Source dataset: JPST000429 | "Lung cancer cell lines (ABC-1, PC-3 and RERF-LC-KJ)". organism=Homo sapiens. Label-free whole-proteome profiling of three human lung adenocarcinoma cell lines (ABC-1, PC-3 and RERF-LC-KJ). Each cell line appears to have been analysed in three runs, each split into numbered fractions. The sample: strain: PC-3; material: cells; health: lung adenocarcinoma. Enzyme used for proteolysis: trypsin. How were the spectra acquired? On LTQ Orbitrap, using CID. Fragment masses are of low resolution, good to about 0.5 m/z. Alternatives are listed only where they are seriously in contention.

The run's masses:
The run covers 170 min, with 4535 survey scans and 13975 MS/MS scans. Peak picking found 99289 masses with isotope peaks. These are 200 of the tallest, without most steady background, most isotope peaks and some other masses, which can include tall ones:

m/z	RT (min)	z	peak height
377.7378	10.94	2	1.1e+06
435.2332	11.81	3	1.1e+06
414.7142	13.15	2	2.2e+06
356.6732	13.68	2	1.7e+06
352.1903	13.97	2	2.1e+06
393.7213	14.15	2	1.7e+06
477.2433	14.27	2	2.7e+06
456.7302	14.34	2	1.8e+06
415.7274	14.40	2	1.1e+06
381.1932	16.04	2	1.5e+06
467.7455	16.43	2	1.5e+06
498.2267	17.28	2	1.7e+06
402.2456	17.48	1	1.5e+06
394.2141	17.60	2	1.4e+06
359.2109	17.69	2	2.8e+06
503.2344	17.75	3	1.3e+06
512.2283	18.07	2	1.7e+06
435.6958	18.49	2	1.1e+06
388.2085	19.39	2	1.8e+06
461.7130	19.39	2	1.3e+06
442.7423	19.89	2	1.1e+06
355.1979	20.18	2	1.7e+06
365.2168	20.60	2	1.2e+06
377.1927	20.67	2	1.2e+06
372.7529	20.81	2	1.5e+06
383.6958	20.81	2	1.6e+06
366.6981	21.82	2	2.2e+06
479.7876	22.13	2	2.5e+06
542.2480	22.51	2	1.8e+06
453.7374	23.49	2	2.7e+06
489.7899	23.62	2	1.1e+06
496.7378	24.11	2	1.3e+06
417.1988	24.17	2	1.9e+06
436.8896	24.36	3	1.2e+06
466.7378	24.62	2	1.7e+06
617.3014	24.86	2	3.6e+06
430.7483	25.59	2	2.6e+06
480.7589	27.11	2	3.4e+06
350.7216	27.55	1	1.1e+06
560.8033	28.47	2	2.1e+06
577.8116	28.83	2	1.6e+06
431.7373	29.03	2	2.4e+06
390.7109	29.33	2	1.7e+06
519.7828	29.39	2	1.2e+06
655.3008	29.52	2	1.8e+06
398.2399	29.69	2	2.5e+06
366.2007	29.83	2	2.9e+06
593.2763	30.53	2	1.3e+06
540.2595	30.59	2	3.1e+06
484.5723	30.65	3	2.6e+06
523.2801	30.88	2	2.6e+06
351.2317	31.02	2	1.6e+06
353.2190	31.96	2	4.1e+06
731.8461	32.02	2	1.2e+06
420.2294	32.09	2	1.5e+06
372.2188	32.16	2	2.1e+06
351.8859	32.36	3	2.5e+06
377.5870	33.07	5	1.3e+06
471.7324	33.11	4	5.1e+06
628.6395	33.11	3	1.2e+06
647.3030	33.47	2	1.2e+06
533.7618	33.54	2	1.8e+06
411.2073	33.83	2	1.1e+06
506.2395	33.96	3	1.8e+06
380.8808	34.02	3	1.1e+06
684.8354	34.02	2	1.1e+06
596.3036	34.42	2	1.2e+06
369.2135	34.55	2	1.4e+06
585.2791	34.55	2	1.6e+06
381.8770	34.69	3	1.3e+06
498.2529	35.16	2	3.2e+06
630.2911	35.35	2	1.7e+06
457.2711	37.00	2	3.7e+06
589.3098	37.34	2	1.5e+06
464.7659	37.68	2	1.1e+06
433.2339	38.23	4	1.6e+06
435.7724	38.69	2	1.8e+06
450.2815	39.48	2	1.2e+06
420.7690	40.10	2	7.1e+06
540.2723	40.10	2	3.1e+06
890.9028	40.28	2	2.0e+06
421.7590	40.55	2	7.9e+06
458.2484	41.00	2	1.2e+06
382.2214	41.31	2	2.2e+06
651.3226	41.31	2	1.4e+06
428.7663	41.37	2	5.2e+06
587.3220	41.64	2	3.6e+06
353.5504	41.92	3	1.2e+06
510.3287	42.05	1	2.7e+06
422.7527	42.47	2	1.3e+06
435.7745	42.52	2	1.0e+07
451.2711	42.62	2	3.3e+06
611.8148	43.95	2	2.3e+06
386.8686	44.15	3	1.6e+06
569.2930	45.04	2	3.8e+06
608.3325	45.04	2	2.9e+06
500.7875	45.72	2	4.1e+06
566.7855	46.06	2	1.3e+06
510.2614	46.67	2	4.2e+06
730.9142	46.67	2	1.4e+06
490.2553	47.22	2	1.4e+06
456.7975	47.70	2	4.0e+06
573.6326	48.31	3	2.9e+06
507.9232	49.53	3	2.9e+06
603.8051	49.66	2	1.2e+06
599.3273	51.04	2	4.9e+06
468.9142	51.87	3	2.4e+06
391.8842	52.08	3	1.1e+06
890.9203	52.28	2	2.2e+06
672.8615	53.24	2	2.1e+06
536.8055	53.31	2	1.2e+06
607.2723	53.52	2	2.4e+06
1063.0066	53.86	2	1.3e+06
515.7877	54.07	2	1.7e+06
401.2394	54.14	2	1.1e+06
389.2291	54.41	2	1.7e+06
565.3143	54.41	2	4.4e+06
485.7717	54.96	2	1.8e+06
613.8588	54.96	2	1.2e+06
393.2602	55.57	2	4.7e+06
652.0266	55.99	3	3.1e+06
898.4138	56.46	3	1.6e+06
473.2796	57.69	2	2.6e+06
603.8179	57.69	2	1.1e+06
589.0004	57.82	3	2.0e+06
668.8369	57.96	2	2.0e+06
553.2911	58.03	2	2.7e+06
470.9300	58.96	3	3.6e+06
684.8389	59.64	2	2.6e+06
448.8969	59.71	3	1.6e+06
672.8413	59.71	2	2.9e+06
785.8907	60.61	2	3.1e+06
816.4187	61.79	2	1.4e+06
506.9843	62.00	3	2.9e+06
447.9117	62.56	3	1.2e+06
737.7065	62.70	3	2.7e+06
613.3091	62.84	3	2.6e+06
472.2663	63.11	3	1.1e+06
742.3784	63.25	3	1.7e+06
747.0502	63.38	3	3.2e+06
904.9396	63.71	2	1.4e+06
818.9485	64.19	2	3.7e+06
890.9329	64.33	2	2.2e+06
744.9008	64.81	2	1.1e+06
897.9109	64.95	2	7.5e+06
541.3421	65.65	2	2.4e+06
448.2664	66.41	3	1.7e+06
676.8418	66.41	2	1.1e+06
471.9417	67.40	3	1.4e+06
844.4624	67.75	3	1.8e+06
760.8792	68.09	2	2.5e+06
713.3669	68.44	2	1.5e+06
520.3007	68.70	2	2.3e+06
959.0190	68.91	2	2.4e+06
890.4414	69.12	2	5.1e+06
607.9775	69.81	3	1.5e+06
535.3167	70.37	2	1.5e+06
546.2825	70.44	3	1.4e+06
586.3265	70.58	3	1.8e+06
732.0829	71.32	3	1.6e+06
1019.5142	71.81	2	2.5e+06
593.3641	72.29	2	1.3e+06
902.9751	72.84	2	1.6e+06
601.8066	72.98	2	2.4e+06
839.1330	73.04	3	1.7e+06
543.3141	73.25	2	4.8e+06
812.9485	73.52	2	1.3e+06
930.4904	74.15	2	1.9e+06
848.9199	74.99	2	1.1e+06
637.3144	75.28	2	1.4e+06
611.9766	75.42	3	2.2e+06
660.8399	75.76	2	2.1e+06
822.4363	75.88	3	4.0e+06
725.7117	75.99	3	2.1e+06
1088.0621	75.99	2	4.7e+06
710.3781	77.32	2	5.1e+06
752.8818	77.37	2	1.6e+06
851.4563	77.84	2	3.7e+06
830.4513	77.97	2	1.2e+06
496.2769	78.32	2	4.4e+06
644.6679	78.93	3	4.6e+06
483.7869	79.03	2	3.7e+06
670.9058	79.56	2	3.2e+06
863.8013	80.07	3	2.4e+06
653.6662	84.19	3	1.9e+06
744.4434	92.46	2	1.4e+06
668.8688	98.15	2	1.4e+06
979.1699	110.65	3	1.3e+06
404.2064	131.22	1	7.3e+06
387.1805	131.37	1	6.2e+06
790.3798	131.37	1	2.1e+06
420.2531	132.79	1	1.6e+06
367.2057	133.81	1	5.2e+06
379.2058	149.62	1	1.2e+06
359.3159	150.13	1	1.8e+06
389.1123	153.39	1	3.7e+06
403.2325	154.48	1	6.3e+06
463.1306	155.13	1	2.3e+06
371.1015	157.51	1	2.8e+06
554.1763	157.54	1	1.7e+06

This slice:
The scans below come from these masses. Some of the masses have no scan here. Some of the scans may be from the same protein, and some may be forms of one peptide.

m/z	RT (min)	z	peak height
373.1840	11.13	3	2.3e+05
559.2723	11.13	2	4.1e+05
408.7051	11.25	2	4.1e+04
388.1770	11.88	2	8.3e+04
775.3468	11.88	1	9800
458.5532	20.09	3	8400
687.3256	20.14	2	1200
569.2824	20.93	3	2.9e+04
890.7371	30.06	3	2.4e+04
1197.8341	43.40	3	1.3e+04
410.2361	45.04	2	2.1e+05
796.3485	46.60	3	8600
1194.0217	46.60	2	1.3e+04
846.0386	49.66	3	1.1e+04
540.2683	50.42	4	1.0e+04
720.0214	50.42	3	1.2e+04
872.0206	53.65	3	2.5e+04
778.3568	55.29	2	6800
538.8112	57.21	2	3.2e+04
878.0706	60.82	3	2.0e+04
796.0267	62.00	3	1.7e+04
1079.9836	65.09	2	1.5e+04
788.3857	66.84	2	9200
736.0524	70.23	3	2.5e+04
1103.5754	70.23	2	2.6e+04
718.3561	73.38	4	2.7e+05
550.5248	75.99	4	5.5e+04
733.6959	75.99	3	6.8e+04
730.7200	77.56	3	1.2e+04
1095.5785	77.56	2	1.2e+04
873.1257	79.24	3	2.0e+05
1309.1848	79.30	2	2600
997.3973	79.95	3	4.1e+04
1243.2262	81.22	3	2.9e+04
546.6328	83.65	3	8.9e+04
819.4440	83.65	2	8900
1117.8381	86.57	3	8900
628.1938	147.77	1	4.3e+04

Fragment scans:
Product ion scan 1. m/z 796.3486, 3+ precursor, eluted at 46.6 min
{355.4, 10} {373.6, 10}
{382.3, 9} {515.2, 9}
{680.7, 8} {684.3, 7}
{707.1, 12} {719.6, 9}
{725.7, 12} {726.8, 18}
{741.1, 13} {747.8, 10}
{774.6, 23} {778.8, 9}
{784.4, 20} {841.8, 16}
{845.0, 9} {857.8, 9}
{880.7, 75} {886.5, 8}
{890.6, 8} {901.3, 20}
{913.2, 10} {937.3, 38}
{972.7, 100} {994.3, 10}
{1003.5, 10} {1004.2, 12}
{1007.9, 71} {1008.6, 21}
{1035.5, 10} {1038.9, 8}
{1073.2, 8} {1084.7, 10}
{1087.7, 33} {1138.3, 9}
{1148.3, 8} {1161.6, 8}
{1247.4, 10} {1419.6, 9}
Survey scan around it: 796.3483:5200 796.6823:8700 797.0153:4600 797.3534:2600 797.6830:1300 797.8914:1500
Peak assignments:
| m/z | ion |
|---|---|
| 515.2 | y5 |
| 890.6 | y15(2+) |
| 1003.5 | y17(2+) +PE |
| 1038.9 | y18(2+) +A |
| 1087.7 | y19(2+) +P |
| 382.3 | b5 |
| 845.0 | b15(2+) |
| 880.7 | b16(2+) +A |
| 937.3 | b17(2+) +L |
| 972.7 | b18(2+) +A |
| 1007.9 | b19(2+) +A |
Peptide candidates:
  AAAPAPEEEM[+15.9949]DEC[+71.0371]EQALAAEPK: probable, 90%
From: Elongation factor 1-gamma (EEF1G, P26641)

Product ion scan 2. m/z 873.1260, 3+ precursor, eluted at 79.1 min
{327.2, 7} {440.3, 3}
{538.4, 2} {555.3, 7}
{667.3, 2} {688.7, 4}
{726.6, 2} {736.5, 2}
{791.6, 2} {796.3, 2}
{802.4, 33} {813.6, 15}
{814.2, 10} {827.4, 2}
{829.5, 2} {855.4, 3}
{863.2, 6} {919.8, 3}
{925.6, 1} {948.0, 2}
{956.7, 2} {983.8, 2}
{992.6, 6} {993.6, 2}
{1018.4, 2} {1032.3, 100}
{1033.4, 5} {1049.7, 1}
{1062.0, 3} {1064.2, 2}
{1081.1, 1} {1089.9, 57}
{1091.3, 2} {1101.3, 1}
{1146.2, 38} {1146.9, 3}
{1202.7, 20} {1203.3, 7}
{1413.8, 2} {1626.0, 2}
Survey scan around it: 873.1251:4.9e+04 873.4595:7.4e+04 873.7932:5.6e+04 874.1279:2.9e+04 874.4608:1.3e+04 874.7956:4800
Peak assignments:
| m/z | ion |
|---|---|
| 813.6 | y17(2+) |
| 863.2 | y18(2+) +V |
| 919.8 | y19(2+) +L |
| 983.8 | y20(2+) +Q |
| 1032.3 | y21(2+) +P |
| 688.7 | y21(3+) |
| 1089.9 | y22(2+) +D |
| 1146.2 | y23(2+) +L |
| 1202.7 | y24(2+) +L |
| 802.4 | y24(3+) |
| 327.2 | b3 +NVL |
| 440.3 | b4 +L |
| 555.3 | b5 +D |
| 992.6 | b9 |
| 993.6 | b9+i |
Peptide candidates:
  NVLLDPQLVPGGGASEMAVAHALTEK: probable, 90%
From: T-complex protein 1 subunit gamma (CCT3, P49368)

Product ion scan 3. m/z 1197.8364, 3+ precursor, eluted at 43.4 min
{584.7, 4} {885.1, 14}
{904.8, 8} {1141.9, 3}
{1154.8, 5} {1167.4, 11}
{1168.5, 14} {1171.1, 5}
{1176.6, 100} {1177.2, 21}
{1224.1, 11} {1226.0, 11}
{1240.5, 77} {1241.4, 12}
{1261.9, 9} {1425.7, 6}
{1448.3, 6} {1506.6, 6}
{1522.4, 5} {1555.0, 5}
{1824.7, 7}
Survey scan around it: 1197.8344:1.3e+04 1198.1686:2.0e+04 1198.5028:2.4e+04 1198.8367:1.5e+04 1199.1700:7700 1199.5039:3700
Peak assignments:
| m/z | ion |
|---|---|
| 904.8 | y8 |
| 885.1 | y15(2+) |
| 1176.6 | y21(2+) |
| 1226.0 | y22(2+) +V |
| 1261.9 | y23(2+) +A |
| 1448.3 | y28(2+) |
| 1555.0 | y30(2+) +VN |
| 1141.9 | b12 |
| 1240.5 | b13 +V |
| 1241.4 | b13+i |
Peptide candidates:
  QEPEVNGGSGDAVPSGNEVSENM[+15.9949]EEEAENQAESR: possible, 60%
  something else: possible, 40%
From: Nuclear autoantigenic sperm protein (NASP, P49321), if the peptide is right

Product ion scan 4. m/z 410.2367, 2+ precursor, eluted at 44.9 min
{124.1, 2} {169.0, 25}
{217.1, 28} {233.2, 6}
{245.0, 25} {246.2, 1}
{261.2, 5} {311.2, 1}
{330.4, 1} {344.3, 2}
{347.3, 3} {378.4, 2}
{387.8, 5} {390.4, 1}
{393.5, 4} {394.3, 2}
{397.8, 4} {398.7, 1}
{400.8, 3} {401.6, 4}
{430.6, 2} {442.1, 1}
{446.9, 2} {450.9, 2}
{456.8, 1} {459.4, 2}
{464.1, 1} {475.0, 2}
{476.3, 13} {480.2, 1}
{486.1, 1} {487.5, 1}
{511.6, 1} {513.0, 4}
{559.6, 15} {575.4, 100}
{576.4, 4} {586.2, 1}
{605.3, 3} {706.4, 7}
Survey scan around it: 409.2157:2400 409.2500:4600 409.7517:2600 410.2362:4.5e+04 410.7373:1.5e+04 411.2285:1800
Peak assignments:
| m/z | ion |
|---|---|
| 347.3 | y3 +LSK |
| 476.3 | y4 +E |
| 575.4 | y5 +V |
| 706.4 | y6 +M |
| 245.0 | b2 +LM |
| 217.1 | a2 or y2-17 |
| 576.4 | y5+i |
Peptide candidates:
  LMVELSK: likely, 80%
  something else: unlikely, 20%
From: T-complex protein 1 subunit epsilon (CCT5, P48643), if the peptide is right

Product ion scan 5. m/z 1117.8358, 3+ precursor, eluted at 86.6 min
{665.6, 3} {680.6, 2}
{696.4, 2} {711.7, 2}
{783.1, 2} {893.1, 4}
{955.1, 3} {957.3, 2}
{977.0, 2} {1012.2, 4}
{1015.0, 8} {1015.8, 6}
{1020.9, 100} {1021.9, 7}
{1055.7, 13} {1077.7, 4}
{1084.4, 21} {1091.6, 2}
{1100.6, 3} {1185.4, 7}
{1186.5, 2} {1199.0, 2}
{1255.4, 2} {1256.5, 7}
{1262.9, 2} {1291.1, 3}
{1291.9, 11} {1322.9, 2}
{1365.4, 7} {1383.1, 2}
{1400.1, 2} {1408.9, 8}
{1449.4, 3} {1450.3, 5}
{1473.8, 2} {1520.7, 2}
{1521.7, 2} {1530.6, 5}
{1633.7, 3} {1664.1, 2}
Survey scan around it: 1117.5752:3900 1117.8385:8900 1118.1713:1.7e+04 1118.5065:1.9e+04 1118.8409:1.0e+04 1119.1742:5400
Peak assignments:
| m/z | ion |
|---|---|
| 955.1 | y16(2+) |
| 1012.2 | y17(2+) +N |
| 1055.7 | y18(2+) +S |
| 1084.4 | y19(2+) +G |
| 1291.1 | y23(2+) |
| 1020.9 | y27(3+) |
| 957.3 | b8 |
| 1185.4 | b10 +DI |
| 1186.5 | b10+i |
Peptide candidates:
  YEPFSFADDIGSNNC[+71.0371]GYYDLQAVLTHQGR: probable, 90%
From: Ubiquitin carboxyl-terminal hydrolase 14 (USP14, P54578)

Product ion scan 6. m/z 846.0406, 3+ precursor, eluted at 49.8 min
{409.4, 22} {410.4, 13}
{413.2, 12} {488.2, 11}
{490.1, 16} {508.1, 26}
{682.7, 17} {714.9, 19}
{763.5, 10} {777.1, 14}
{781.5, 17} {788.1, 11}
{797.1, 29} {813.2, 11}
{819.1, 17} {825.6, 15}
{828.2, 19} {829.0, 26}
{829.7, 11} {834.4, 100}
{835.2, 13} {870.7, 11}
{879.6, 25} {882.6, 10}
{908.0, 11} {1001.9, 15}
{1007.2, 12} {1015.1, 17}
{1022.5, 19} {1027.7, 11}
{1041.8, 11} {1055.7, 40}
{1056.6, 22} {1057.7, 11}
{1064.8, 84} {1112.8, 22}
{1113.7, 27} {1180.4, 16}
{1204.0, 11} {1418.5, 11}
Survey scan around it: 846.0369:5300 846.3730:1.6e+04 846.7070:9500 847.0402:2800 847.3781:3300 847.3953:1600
Peak assignments:
| m/z | ion |
|---|---|
| 508.1 | y4 |
| 1180.4 | y11 |
| 829.0 | b14(2+) |
| 879.6 | b15(2+) +T |
| 908.0 | b16(2+) +G |
| 1015.1 | b18(2+) +TL |
| 1064.8 | b19(2+) +V |
| 490.1 | y4-18 |
| 1055.7 | b19-18(2+) |
Peptide candidates:
  HTQENC[+71.0371]ETWGVNGETGTLVDM[+15.9949]K: probable, 90%
From: T-complex protein 1 subunit gamma (CCT3, P49368)

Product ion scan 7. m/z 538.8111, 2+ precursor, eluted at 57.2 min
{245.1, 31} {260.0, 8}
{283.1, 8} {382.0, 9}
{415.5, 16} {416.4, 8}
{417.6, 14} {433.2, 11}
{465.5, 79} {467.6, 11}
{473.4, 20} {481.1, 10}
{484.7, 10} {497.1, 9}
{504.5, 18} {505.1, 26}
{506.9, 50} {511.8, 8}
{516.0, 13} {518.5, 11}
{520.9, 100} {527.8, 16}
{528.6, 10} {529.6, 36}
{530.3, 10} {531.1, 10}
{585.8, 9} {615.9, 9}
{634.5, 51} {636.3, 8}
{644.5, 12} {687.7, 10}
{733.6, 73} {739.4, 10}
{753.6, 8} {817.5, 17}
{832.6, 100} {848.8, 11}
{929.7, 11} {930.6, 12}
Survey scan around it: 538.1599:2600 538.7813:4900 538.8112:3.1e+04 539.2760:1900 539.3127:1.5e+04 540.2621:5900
Peak assignments:
| m/z | ion |
|---|---|
| 634.5 | y6 |
| 733.6 | y7 +V |
| 832.6 | y8 +V |
| 929.7 | y9 +P |
| 465.5 | y9(2+) |
| 245.1 | b2 +FP |
| 817.5 | b8 |
| 930.6 | b9 +L |
| 415.5 | a4 |
| 529.6 | precursor-18(2+) |
Peptide candidates:
  FPVVAM[+15.9949]GVLK: confident, 99%
From: Negative elongation factor C/D (NELFCD, Q8IXH7)

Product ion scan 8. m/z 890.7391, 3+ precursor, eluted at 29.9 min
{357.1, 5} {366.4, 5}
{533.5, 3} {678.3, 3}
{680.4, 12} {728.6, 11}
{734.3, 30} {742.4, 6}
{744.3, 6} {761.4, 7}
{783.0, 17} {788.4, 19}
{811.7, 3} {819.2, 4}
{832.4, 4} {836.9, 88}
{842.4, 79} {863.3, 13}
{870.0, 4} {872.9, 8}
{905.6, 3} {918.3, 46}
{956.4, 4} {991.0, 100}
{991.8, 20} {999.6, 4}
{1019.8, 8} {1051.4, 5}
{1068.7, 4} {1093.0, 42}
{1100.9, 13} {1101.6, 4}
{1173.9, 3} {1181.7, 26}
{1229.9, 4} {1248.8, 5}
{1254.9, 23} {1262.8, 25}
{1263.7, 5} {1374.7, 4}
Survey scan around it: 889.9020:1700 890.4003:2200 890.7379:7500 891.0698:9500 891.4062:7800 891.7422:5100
Peak assignments: none
Peptide candidates: no confident match

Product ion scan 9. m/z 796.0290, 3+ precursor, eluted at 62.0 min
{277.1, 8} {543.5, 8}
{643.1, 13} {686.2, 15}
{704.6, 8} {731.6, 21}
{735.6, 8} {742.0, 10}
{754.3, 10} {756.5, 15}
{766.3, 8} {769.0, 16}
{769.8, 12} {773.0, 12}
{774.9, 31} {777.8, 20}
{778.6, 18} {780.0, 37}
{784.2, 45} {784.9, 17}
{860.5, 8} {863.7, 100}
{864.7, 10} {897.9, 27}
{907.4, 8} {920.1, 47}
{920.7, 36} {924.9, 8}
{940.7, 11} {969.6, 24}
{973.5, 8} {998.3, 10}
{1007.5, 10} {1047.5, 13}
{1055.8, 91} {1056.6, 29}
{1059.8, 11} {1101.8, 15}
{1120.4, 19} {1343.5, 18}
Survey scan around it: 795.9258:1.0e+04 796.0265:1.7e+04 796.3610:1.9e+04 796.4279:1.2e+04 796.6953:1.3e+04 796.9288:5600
Peak assignments:
| m/z | ion |
|---|---|
| 543.5 | y9(2+) |
| 686.2 | y12(2+) +EGV |
| 777.8 | y14(2+) +AL |
| 863.7 | y16(2+) +GN |
| 920.1 | y17(2+) +L |
| 969.6 | y18(2+) +V |
| 998.3 | y19(2+) +G |
| 277.1 | b2 +M[+15.9949]E |
| 1055.8 | y20(2+) or b20(2+) |
| 1120.4 | y21(2+) or b21(2+) |
Peptide candidates:
  M[+15.9949]EN[+0.9840]GVLGNALEGVHVEEEEGEK: likely, 80%
  M[+15.9949]ENGVLGN[+0.9840]ALEGVHVEEEEGEK: unlikely, 5%
  something else: unlikely, 15%
These differ only in where the modification sits.
From: Nuclear autoantigenic sperm protein (NASP, P49321)

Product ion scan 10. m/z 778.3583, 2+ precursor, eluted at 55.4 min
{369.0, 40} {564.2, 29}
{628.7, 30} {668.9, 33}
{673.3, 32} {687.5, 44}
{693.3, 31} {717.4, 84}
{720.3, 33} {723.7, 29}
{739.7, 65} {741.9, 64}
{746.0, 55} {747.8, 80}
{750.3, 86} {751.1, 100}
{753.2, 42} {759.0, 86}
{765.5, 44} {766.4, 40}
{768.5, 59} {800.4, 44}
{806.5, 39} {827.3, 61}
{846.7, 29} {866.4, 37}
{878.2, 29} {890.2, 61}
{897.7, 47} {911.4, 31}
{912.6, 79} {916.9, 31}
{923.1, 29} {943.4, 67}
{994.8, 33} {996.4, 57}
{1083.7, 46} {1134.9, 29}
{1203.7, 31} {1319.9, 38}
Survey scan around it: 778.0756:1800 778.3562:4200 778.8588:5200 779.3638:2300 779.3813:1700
Peak assignments:
| m/z | ion |
|---|---|
| 750.3 | y6 |
| 897.7 | y7 +F |
| 1083.7 | y9 +DA |
| 806.5 | b7 |
Peptide candidates:
  LGC[+71.0371]QDAFPEVYDK: probable, 90%
From: Delta(24)-sterol reductase (DHCR24, Q15392)

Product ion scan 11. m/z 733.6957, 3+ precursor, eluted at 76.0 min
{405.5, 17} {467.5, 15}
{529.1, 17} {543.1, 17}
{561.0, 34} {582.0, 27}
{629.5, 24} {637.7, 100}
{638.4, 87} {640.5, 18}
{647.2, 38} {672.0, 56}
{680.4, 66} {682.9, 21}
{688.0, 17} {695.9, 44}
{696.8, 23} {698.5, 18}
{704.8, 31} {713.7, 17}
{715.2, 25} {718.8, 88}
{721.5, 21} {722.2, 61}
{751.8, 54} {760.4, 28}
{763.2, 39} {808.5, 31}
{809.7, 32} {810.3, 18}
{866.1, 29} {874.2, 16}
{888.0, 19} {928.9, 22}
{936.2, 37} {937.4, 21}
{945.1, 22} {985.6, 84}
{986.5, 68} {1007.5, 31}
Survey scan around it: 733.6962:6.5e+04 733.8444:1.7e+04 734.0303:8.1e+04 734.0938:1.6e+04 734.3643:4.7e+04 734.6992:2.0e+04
Peak assignments:
| m/z | ion |
|---|---|
| 680.4 | y7 |
| 808.5 | y8 +Q |
| 936.2 | y10 +AG |
| 561.0 | y12(2+) +GQ |
| 682.9 | y14(2+) +KD |
| 809.7 | y17(2+) +VPG |
| 582.0 | b7 |
| 937.4 | y10+i |
Peptide candidates:
  GDPGTPGVPGKDGQAGQPGQPGPK: probable, 90%
From: Collagen alpha-1(IV) chain (COL4A1, P02462)

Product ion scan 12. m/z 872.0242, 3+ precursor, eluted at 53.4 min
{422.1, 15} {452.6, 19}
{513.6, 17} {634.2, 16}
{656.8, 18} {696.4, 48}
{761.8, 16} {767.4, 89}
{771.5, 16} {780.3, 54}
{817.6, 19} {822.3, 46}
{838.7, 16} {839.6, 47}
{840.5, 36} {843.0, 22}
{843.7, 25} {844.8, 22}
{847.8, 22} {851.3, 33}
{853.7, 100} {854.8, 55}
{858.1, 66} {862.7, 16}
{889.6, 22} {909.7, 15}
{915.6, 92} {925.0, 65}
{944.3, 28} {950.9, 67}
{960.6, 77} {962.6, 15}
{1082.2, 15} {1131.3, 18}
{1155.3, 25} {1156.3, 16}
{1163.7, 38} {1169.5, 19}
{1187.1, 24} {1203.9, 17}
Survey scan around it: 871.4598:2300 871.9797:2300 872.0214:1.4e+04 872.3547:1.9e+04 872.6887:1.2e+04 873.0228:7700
Peak assignments:
| m/z | ion |
|---|---|
| 696.4 | y5 |
| 767.4 | y6 +A |
| 909.7 | y8 +AA |
| 847.8 | y14(2+) |
| 634.2 | b10(2+) |
| 780.3 | b12(2+) +EY |
| 853.7 | b13(2+) +M[+15.9949] |
| 1082.2 | b18(2+) |
| 1163.7 | b19(2+) +Y |
| 915.6 | b15-18(2+) |
| 452.6 | y3 or b7-18(2+) |
Peptide candidates:
  ELDDYREESEEYM[+15.9949]AAADEYNR: probable, 90%
From: Occludin (OCLN, Q16625)

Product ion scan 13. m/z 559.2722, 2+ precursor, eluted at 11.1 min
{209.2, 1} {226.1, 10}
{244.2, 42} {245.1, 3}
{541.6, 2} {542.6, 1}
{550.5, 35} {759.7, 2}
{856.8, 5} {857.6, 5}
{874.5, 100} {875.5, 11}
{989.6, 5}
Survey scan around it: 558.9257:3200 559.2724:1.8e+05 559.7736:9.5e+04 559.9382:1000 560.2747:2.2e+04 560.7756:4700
Peak assignments:
| m/z | ion |
|---|---|
| 874.5 | y7 |
| 989.6 | y8 +D |
| 226.1 | b2-18 |
| 244.2 | b2 or y2 |
| 550.5 | precursor-18(2+) |
| 875.5 | y7+i |
Peptide candidates:
  KDEEKEDPK: confident, 99%
From: Nucleosome assembly protein 1-like 1 (NAP1L1, P55209)

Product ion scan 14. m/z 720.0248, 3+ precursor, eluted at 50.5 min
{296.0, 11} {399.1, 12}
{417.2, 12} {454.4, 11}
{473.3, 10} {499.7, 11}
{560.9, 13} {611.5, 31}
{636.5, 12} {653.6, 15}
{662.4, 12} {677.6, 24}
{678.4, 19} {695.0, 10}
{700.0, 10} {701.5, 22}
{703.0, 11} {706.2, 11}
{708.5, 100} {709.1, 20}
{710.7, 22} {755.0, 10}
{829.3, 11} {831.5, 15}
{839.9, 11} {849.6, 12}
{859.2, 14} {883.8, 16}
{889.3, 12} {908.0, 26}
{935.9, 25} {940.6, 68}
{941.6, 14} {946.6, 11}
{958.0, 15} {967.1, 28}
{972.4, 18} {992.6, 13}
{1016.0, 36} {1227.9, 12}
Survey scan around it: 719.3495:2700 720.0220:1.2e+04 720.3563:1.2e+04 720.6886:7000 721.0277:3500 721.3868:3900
Peak assignments:
| m/z | ion |
|---|---|
| 611.5 | y5 |
| 940.6 | y8 +TDI |
| 859.2 | y16(2+) |
| 967.1 | y18(2+) +TD |
| 677.6 | y19(3+) +P |
| 831.5 | b9 |
| 473.3 | b10(2+) +N |
| 992.6 | b19(2+) |
| 662.4 | b19(3+) |
| 958.0 | y18-18(2+) |
| 709.1 | b14-18(2+) |
| 941.6 | y8+i |
Peptide candidates:
  KPTDGASSSNC[+71.0371]VTDISHLVR: probable, 90%
From: Nuclear autoantigenic sperm protein (NASP, P49321)

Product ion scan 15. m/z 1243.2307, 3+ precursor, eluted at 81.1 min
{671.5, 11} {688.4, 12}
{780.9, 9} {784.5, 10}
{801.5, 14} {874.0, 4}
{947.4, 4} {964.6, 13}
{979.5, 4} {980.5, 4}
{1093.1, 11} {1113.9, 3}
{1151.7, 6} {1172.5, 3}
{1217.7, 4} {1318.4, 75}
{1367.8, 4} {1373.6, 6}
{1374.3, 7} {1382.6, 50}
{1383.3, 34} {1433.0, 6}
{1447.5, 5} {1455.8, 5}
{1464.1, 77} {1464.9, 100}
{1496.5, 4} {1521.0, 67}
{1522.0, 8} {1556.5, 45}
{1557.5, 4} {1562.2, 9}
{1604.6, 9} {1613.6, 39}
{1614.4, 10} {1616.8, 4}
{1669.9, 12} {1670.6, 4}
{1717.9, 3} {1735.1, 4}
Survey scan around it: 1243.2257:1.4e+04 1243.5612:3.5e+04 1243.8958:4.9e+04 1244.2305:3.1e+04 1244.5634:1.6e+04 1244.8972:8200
Peak assignments:
| m/z | ion |
|---|---|
| 780.9 | y13(2+) |
| 874.0 | y14(2+) +W |
| 1318.4 | y21(2+) |
| 1382.6 | y22(2+) +E |
| 1464.1 | y23(2+) +Y |
| 1521.0 | y24(2+) +I |
| 1556.5 | y25(2+) +A |
| 1613.6 | y26(2+) +N |
| 1669.9 | y27(2+) +I |
| 1113.9 | y27(3+) |
| 688.4 | b6 |
| 801.5 | b7 +I |
| 964.6 | b8 +Y |
| 1562.2 | b25(2+) |
| 1670.6 | b27(2+) +SE |
| 1373.6 | y22-18(2+) |
| 671.5 | b6-17 |
| 784.5 | b7-17 |
| 947.4 | b8-17 |
| 1604.6 | y26-18(2+) or y26-17(2+) |
Peptide candidates:
  FEIINAIYEPTEEEC[+71.0371]EWKPDEEDEISEELK: probable, 90%
From: Nucleosome assembly protein 1-like 1 (NAP1L1, P55209)

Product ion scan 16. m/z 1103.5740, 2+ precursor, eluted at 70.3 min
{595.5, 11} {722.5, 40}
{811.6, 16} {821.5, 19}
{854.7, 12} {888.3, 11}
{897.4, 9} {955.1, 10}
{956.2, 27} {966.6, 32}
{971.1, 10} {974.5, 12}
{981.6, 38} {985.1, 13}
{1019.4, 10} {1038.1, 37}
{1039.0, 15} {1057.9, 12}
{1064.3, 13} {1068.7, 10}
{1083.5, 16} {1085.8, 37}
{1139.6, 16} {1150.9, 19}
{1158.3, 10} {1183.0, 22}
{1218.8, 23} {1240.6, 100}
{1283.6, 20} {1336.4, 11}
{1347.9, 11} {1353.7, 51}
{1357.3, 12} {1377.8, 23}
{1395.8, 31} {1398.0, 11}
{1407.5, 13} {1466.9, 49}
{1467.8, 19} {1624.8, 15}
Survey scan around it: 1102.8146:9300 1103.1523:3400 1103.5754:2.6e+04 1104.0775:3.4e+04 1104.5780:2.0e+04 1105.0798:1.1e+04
Peak assignments:
| m/z | ion |
|---|---|
| 811.6 | y6 |
| 981.6 | y8 +GI |
| 1139.6 | y10 +TG |
| 1240.6 | y11 +T |
| 1353.7 | y12 +L |
| 1466.9 | y13 +I |
| 955.1 | y18(2+) |
| 966.6 | b10 |
| 1395.8 | b15 |
| 722.5 | b8-18 |
| 1150.9 | b12-18 |
| 1377.8 | b15-18 |
| 1467.8 | y13+i |
Peptide candidates:
  ILATGANVILTTGGIDDM[+15.9949]C[+71.0371]LK: probable, 90%
From: T-complex protein 1 subunit alpha (TCP1, P17987)

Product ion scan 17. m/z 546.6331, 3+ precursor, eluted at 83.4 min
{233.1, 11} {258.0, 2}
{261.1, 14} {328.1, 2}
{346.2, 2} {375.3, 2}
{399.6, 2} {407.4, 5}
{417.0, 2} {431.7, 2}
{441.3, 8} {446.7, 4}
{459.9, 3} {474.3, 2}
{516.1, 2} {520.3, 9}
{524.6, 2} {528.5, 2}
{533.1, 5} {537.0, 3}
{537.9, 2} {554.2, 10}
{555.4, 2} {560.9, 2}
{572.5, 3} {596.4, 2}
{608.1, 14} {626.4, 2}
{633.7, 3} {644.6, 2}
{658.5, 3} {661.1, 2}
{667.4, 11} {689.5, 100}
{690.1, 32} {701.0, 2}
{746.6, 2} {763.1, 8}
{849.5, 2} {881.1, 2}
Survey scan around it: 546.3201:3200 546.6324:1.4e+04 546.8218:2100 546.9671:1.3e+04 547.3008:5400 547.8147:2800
Peak assignments:
| m/z | ion |
|---|---|
| 537.0 | y4 |
| 608.1 | y5 +A |
| 554.2 | y10(2+) |
| 689.5 | y12(2+) +PC[+71.0371] |
| 459.9 | y12(3+) |
| 763.1 | y13(2+) +F |
| 261.1 | b2 +LF |
| 690.1 | b6 |
| 233.1 | a2 |
Peptide candidates:
  LFPC[+71.0371]SAVQLAAYRK: probable, 90%
From: Solute carrier family 25 member 43 (SLC25A43, Q8WUT9)

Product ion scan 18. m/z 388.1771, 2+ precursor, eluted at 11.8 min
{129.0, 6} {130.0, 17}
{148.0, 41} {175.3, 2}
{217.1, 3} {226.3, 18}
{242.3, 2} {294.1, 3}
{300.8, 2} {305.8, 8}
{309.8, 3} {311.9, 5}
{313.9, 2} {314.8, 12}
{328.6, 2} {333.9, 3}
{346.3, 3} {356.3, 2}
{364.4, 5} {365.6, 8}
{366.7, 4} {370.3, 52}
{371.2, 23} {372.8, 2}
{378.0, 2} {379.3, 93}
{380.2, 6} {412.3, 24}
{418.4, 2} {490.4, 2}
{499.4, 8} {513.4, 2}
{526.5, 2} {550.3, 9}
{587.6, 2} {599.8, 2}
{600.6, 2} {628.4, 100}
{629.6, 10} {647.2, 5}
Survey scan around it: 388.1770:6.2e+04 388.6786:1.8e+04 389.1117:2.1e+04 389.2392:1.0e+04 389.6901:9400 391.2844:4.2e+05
Peak assignments:
| m/z | ion |
|---|---|
| 148.0 | y1 +E |
| 364.4 | y3 +SE |
| 550.3 | y5 +GE |
| 647.2 | y6 +P |
| 226.3 | b2 +KP |
| 412.3 | b4 +GE |
| 499.4 | b5 +S |
| 628.4 | b6 +E |
| 314.8 | b6(2+) |
| 346.3 | y3-18 |
| 379.3 | precursor-18(2+) |
| 629.6 | b6+i |
Peptide candidates:
  KPGESEE: confident, 98%
From: T-complex protein 1 subunit epsilon (CCT5, P48643)

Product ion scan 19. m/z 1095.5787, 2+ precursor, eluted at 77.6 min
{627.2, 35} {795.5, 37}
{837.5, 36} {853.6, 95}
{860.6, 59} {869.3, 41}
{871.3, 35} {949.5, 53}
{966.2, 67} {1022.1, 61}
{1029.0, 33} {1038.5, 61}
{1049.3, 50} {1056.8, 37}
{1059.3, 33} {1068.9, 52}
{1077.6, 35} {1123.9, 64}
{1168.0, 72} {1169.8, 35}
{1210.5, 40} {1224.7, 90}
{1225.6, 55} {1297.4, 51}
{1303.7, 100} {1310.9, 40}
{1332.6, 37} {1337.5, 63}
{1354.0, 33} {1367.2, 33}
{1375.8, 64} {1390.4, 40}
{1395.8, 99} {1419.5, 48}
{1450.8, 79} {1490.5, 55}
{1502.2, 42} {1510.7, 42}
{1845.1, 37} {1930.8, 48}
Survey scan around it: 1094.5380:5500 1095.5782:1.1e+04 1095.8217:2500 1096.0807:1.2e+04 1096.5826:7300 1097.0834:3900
Against scan 16, the neutral mass is about 15.99 Da lighter. The peaks in common include that scan's b15. Shifted by that mass: that scan's y11 to 1224.7, y12 to 1337.5, y13 to 1450.8.
Peak assignments:
| m/z | ion |
|---|---|
| 1224.7 | y11 |
| 1337.5 | y12 +L |
| 1450.8 | y13 +I |
| 853.6 | b9 |
| 1395.8 | b15 |
| 1510.7 | b16 +D |
| 1930.8 | b19 +DMC[+71.0371] |
Peptide candidates:
  ILATGANVILTTGGIDDMC[+71.0371]LK: probable, 90%
From: T-complex protein 1 subunit alpha (TCP1, P17987)

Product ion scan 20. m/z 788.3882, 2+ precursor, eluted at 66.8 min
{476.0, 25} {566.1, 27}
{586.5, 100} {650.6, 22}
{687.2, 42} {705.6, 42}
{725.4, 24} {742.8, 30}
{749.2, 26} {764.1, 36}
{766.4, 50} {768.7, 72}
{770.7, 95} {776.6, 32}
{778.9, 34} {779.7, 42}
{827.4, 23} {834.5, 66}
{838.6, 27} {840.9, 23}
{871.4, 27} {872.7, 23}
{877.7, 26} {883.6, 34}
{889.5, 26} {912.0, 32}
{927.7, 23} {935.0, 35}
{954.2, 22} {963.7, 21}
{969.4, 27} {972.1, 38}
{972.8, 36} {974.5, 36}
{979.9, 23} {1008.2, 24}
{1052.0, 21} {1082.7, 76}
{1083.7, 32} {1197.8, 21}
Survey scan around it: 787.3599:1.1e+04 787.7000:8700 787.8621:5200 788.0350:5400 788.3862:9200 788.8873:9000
Peak assignments: none
Peptide candidates: no peptide assigned

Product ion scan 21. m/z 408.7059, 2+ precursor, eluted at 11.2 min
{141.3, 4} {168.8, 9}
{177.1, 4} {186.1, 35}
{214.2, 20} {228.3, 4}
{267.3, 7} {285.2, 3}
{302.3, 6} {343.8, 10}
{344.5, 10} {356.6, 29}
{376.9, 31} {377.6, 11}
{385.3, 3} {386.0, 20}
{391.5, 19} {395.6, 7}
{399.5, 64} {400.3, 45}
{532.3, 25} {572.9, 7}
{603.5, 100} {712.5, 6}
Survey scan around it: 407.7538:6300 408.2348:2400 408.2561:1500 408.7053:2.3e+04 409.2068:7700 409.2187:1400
Peak assignments:
| m/z | ion |
|---|---|
| 532.3 | y4 |
| 603.5 | y5 +A |
| 302.3 | y5(2+) |
| 214.2 | b2 +NV |
| 285.2 | b3 +A |
| 267.3 | b3-18 |
| 186.1 | a2 |
| 399.5 | precursor-18(2+) |
Peptide candidates:
  NVAHM[+15.9949]TK: probable, 90%
From: Cytoplasmic 60S subunit biogenesis factor ZNF622 (ZNF622, Q969S3)

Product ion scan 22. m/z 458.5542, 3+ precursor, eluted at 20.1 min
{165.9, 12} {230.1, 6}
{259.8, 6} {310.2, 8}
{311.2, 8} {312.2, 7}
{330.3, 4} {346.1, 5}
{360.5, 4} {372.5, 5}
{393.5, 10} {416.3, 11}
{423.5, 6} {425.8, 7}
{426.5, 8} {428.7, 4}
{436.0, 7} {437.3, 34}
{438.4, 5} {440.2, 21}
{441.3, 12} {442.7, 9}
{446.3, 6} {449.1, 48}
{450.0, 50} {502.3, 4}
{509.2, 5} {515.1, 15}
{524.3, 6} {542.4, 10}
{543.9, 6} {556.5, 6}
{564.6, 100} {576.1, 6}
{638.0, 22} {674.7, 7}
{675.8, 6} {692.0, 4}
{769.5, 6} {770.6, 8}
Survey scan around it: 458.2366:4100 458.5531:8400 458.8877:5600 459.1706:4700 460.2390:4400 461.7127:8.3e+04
Peak assignments:
| m/z | ion |
|---|---|
| 310.2 | y5(2+) |
| 436.0 | y7(2+) +HN |
| 515.1 | y9(2+) +AS |
| 564.6 | y10(2+) +V |
| 638.0 | y11(2+) +M[+15.9949] |
| 346.1 | b3 +VM[+15.9949]V |
| 442.7 | b8(2+) |
Peptide candidates:
  VM[+15.9949]VASHNEDTVR: confident, 98%
From: Proline dehydrogenase 1, mitochondrial (PRODH, O43272)

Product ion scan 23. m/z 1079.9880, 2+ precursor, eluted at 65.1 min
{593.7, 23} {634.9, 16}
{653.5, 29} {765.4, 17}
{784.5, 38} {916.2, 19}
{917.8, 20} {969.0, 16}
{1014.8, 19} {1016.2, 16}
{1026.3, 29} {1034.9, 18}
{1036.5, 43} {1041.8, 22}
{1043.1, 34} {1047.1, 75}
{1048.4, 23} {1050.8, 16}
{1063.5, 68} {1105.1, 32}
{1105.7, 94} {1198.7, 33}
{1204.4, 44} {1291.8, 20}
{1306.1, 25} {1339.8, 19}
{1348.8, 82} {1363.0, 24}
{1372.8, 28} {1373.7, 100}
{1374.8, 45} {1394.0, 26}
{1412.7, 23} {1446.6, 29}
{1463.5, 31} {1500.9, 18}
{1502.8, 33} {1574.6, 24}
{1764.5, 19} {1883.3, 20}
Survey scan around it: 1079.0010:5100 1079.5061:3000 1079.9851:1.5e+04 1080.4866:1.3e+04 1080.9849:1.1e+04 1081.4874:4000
Peak assignments:
| m/z | ion |
|---|---|
| 1048.4 | y9 |
| 1105.7 | y10 +G |
| 1204.4 | y11 +V |
| 1291.8 | y12 +S |
| 1348.8 | y13 +G |
| 1463.5 | y14 +D |
| 593.7 | y11-18(2+) |
| 1446.6 | y14-17 |
| 1574.6 | y15-18 |
| 1026.3 | a10 |
Peptide candidates:
  M[+15.9949]YGAQEDGSVGEGDLSC[+71.0371]ILK: probable, 90%
From: Lysophosphatidylcholine acyltransferase 1 (LPCAT1, Q8NF37)

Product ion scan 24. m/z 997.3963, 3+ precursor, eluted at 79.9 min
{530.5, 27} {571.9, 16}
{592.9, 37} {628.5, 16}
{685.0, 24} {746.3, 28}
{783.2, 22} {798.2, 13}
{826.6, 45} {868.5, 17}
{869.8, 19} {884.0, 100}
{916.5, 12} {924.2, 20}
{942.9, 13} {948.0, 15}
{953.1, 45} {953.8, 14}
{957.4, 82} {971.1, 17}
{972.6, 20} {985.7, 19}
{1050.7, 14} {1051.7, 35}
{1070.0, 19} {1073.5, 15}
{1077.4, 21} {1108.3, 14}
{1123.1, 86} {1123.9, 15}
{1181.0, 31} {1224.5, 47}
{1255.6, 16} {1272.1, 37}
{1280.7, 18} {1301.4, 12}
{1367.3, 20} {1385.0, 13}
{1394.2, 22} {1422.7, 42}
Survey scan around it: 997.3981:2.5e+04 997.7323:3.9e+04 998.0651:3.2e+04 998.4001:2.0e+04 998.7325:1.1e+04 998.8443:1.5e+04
Peak assignments:
| m/z | ion |
|---|---|
| 1255.6 | y10 |
| 746.3 | b7 |
| 1077.4 | b10 +PFS |
| 1224.5 | b11 +F |
| 868.5 | b16(2+) |
Peptide candidates:
  SEPDDSDPFSFDGPEIMGC[+71.0371]TGC[+71.0371]QIDW: unlikely, 35%
  something else: likely, 65%
From: Nucleosome assembly protein 1-like 1 (NAP1L1, P55209), if the peptide is right

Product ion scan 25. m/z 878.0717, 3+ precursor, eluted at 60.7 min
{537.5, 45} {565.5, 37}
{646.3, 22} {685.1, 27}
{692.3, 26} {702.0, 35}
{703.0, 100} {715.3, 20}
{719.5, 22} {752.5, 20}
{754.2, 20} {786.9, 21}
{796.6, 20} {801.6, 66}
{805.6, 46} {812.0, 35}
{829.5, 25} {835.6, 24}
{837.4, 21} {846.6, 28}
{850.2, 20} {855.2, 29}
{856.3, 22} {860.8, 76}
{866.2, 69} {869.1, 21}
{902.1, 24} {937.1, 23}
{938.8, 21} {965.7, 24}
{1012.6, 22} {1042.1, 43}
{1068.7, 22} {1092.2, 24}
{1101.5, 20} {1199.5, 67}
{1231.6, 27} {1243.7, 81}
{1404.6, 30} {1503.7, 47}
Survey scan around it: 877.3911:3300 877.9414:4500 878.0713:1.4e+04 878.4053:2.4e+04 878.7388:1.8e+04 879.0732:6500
Peak assignments:
| m/z | ion |
|---|---|
| 812.0 | y7 |
| 1042.1 | y9 +TE |
| 965.7 | y17(2+) |
| 1404.6 | b12 |
| 703.0 | b12(2+) |
| 1503.7 | b13 +V |
| 752.5 | b13(2+) |
| 846.6 | b15(2+) +ST |
| 1092.2 | b19(2+) |
| 1243.7 | b22(2+) +SES |
| 837.4 | b15-18(2+) |
| 786.9 | b14-18(2+) or y14-17(2+) |
Peptide candidates:
  VTVVC[+71.0371]EPEDYVVVSTEM[+15.9949]QSSESK: probable, 90%
From: Bifunctional purine biosynthesis protein ATIC (ATIC, P31939)

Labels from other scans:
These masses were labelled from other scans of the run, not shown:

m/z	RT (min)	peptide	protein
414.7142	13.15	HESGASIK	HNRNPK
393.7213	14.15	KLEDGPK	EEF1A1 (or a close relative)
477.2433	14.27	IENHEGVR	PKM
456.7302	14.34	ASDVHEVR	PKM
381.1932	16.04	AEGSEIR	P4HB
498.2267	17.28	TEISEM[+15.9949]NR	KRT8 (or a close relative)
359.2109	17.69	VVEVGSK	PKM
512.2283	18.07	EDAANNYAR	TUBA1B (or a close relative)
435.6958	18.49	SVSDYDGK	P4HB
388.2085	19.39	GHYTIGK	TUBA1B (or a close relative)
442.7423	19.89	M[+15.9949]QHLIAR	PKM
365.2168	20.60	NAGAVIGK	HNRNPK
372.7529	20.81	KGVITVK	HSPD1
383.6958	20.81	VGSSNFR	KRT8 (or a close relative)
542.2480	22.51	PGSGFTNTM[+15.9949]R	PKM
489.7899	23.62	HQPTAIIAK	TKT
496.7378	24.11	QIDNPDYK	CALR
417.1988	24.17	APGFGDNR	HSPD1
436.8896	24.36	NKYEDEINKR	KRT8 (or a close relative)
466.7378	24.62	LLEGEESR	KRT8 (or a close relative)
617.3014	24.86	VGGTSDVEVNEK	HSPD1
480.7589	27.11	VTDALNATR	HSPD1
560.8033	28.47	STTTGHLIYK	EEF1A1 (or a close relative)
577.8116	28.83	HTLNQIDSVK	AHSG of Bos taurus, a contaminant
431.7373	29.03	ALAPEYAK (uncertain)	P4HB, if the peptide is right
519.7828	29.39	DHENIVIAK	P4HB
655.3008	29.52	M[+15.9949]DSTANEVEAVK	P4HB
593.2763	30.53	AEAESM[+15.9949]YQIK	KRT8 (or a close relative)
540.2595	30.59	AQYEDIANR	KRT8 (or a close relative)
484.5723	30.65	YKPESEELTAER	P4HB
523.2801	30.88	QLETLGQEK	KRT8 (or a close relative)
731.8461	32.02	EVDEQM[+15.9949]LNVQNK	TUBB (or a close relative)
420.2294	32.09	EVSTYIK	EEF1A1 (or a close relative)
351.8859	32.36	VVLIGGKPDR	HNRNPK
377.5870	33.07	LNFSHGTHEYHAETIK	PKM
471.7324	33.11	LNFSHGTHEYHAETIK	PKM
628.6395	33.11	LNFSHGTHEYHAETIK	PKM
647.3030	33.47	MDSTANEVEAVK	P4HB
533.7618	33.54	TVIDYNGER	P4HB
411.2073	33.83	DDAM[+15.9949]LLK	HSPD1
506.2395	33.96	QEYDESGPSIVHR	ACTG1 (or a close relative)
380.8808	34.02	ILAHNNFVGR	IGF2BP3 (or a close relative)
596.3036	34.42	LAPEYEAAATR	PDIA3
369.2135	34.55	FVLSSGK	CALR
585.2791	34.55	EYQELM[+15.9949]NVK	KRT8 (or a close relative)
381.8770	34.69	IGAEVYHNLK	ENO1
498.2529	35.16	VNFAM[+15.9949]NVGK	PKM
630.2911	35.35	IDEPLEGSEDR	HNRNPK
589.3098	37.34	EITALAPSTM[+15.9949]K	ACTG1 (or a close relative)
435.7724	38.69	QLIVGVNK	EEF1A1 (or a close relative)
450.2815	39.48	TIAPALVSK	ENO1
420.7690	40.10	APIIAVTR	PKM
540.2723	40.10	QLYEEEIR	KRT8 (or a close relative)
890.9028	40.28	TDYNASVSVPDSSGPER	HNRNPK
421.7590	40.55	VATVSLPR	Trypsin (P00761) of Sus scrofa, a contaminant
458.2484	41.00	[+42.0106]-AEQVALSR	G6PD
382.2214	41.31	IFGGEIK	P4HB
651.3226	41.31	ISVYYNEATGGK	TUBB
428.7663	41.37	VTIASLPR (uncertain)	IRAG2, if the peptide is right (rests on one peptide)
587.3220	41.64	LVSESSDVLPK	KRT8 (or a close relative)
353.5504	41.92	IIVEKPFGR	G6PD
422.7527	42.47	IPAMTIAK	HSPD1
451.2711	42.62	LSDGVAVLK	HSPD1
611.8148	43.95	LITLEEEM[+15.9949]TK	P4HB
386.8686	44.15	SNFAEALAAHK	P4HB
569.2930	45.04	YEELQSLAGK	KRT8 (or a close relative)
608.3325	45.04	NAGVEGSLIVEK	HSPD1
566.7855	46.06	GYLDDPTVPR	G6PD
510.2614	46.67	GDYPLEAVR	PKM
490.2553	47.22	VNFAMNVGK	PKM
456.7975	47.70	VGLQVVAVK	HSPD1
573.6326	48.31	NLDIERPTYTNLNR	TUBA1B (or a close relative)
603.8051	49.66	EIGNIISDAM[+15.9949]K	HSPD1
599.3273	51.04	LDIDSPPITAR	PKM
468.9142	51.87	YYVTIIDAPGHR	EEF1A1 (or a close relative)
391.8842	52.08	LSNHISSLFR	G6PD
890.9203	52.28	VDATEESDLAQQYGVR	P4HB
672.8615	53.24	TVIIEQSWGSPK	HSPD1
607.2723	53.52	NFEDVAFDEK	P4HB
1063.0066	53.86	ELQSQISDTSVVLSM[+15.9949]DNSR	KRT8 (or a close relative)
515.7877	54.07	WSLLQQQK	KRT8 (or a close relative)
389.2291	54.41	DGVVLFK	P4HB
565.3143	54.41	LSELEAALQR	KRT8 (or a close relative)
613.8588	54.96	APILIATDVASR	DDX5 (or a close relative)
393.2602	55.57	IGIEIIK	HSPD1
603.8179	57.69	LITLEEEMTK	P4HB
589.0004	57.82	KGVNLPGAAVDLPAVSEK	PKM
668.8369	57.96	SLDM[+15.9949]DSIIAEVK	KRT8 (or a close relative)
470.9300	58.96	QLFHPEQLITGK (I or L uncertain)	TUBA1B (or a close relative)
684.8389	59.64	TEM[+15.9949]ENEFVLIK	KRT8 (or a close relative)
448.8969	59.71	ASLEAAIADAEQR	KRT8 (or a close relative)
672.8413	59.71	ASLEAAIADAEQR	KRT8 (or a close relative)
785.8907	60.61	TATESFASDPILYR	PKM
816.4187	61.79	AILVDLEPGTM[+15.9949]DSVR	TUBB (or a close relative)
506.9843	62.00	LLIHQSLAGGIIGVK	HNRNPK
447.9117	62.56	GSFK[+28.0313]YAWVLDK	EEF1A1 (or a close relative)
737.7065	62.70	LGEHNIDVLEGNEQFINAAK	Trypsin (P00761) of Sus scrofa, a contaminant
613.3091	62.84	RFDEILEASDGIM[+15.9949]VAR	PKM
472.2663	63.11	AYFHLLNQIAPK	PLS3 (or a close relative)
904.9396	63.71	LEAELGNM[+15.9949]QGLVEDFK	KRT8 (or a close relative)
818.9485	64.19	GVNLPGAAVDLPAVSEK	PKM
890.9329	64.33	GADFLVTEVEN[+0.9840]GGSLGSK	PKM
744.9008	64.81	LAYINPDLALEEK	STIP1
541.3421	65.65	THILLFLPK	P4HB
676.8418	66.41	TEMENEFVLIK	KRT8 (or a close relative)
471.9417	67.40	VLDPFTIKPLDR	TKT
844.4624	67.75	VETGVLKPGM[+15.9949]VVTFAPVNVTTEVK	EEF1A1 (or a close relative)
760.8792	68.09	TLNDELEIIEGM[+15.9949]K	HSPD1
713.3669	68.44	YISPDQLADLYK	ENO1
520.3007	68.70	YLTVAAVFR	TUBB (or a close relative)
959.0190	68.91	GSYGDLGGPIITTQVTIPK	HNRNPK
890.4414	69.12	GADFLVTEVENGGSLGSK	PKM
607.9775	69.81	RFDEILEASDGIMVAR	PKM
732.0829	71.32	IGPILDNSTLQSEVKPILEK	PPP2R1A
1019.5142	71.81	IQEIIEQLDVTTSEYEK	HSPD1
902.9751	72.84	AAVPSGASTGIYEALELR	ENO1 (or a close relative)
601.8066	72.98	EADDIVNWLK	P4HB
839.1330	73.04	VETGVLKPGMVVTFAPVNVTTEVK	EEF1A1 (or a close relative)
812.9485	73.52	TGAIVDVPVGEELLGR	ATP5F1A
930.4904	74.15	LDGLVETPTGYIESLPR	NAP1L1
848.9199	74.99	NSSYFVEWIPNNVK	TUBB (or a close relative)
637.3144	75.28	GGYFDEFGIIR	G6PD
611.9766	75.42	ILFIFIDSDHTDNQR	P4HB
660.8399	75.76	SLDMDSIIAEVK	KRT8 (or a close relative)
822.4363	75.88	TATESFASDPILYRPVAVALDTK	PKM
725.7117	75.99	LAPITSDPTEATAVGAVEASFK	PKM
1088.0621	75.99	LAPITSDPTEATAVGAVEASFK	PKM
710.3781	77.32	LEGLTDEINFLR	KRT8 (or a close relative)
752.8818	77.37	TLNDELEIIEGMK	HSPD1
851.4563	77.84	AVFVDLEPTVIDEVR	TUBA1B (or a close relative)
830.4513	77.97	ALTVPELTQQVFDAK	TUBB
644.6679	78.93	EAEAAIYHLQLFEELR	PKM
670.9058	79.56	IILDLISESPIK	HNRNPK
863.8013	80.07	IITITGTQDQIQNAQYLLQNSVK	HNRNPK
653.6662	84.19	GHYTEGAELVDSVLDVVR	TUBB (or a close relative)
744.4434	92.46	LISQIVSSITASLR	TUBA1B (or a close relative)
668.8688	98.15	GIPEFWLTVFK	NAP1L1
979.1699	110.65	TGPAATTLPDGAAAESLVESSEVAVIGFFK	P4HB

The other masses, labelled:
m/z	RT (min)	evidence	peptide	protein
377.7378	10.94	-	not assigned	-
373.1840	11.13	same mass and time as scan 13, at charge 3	KDEEKEDPK	NAP1L1
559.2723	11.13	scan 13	KDEEKEDPK	NAP1L1
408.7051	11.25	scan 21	NVAHM[+15.9949]TK	ZNF622
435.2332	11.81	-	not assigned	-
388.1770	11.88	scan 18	KPGESEE	CCT5
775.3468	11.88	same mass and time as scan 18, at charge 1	KPGESEE	CCT5
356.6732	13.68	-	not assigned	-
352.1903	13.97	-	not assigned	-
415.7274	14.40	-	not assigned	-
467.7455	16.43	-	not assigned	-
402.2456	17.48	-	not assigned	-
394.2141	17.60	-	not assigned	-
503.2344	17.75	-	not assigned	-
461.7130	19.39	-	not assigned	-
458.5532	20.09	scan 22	VM[+15.9949]VASHNEDTVR	PRODH
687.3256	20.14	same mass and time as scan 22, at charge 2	VM[+15.9949]VASHNEDTVR	PRODH
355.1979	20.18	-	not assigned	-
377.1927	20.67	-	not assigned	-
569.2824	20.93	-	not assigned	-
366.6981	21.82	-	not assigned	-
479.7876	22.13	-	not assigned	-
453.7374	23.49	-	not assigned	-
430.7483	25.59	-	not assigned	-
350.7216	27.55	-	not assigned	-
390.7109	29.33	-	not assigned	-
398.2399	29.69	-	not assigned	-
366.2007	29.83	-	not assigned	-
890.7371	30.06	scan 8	not assigned	-
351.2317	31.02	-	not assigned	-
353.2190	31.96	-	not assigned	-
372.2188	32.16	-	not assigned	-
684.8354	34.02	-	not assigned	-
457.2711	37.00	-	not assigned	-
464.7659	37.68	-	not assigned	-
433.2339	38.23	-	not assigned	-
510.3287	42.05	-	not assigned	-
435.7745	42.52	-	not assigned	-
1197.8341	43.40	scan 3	QEPEVNGGSGDAVPSGNEVSENM[+15.9949]EEEAENQAESR (uncertain)	NASP, if the peptide is right
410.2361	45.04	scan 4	LMVELSK (uncertain)	CCT5, if the peptide is right
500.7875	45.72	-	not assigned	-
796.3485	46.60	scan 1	AAAPAPEEEM[+15.9949]DEC[+71.0371]EQALAAEPK	EEF1G
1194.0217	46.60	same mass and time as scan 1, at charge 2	AAAPAPEEEM[+15.9949]DEC[+71.0371]EQALAAEPK	EEF1G
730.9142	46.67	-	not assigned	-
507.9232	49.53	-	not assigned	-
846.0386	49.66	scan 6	HTQENC[+71.0371]ETWGVNGETGTLVDM[+15.9949]K	CCT3
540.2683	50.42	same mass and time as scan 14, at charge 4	KPTDGASSSNC[+71.0371]VTDISHLVR	NASP
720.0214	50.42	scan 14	KPTDGASSSNC[+71.0371]VTDISHLVR	NASP
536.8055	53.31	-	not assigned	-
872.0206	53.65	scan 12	ELDDYREESEEYM[+15.9949]AAADEYNR	OCLN
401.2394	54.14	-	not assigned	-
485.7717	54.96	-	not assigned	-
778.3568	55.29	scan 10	LGC[+71.0371]QDAFPEVYDK	DHCR24
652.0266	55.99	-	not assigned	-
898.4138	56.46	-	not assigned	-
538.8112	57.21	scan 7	FPVVAM[+15.9949]GVLK	NELFCD
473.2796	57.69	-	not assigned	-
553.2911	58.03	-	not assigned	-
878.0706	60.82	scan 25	VTVVC[+71.0371]EPEDYVVVSTEM[+15.9949]QSSESK	ATIC
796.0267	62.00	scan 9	M[+15.9949]EN[+0.9840]GVLGNALEGVHVEEEEGEK (site uncertain)	NASP
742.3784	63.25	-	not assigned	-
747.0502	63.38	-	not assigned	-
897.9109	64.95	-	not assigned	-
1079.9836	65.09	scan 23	M[+15.9949]YGAQEDGSVGEGDLSC[+71.0371]ILK	LPCAT1
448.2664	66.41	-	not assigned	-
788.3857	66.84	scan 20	not assigned	-
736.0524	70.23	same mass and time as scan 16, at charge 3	ILATGANVILTTGGIDDM[+15.9949]C[+71.0371]LK	TCP1
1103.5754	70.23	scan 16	ILATGANVILTTGGIDDM[+15.9949]C[+71.0371]LK	TCP1
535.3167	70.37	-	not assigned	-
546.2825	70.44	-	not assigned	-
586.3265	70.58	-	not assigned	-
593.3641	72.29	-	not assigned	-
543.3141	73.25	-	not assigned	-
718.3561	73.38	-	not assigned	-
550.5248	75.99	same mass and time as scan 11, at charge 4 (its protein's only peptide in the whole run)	GDPGTPGVPGKDGQAGQPGQPGPK	COL4A1 (rests on one peptide)
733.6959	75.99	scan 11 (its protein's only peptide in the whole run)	GDPGTPGVPGKDGQAGQPGQPGPK	COL4A1 (rests on one peptide)
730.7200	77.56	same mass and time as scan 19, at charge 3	ILATGANVILTTGGIDDMC[+71.0371]LK	TCP1
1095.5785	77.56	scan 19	ILATGANVILTTGGIDDMC[+71.0371]LK	TCP1
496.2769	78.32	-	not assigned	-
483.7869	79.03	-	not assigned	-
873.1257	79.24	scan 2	NVLLDPQLVPGGGASEMAVAHALTEK	CCT3
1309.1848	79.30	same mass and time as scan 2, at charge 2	NVLLDPQLVPGGGASEMAVAHALTEK	CCT3
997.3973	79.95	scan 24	SEPDDSDPFSFDGPEIMGC[+71.0371]TGC[+71.0371]QIDW (only a guess)	NAP1L1, if the peptide is right
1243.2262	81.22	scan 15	FEIINAIYEPTEEEC[+71.0371]EWKPDEEDEISEELK	NAP1L1
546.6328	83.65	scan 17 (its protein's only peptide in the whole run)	LFPC[+71.0371]SAVQLAAYRK	SLC25A43 (rests on one peptide)
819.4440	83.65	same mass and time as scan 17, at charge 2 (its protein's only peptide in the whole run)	LFPC[+71.0371]SAVQLAAYRK	SLC25A43 (rests on one peptide)
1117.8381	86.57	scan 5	YEPFSFADDIGSNNC[+71.0371]GYYDLQAVLTHQGR	USP14
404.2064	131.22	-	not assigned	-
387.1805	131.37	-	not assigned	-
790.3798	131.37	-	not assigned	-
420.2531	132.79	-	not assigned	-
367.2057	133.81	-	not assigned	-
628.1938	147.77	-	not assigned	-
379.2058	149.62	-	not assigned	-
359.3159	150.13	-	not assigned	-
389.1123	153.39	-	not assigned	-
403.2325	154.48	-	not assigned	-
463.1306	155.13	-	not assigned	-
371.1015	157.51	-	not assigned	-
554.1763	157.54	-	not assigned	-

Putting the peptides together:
- Scans 2 and 6: 2 peptides of T-complex protein 1 subunit gamma (CCT3, P49368). These scans cover residues 400-425 and 470-491 of its 545 residues.
- Scans 9 and 14: 2 peptides of Nuclear autoantigenic sperm protein (NASP, P49321). These scans cover residues 101-122 and 698-717 of its 788 residues. Scan 3 may belong here too.
- Scans 13 and 15: 2 peptides of Nucleosome assembly protein 1-like 1 (NAP1L1, P55209). These scans cover residues 118-147 and 157-165 of its 391 residues. Scan 24 may belong here too.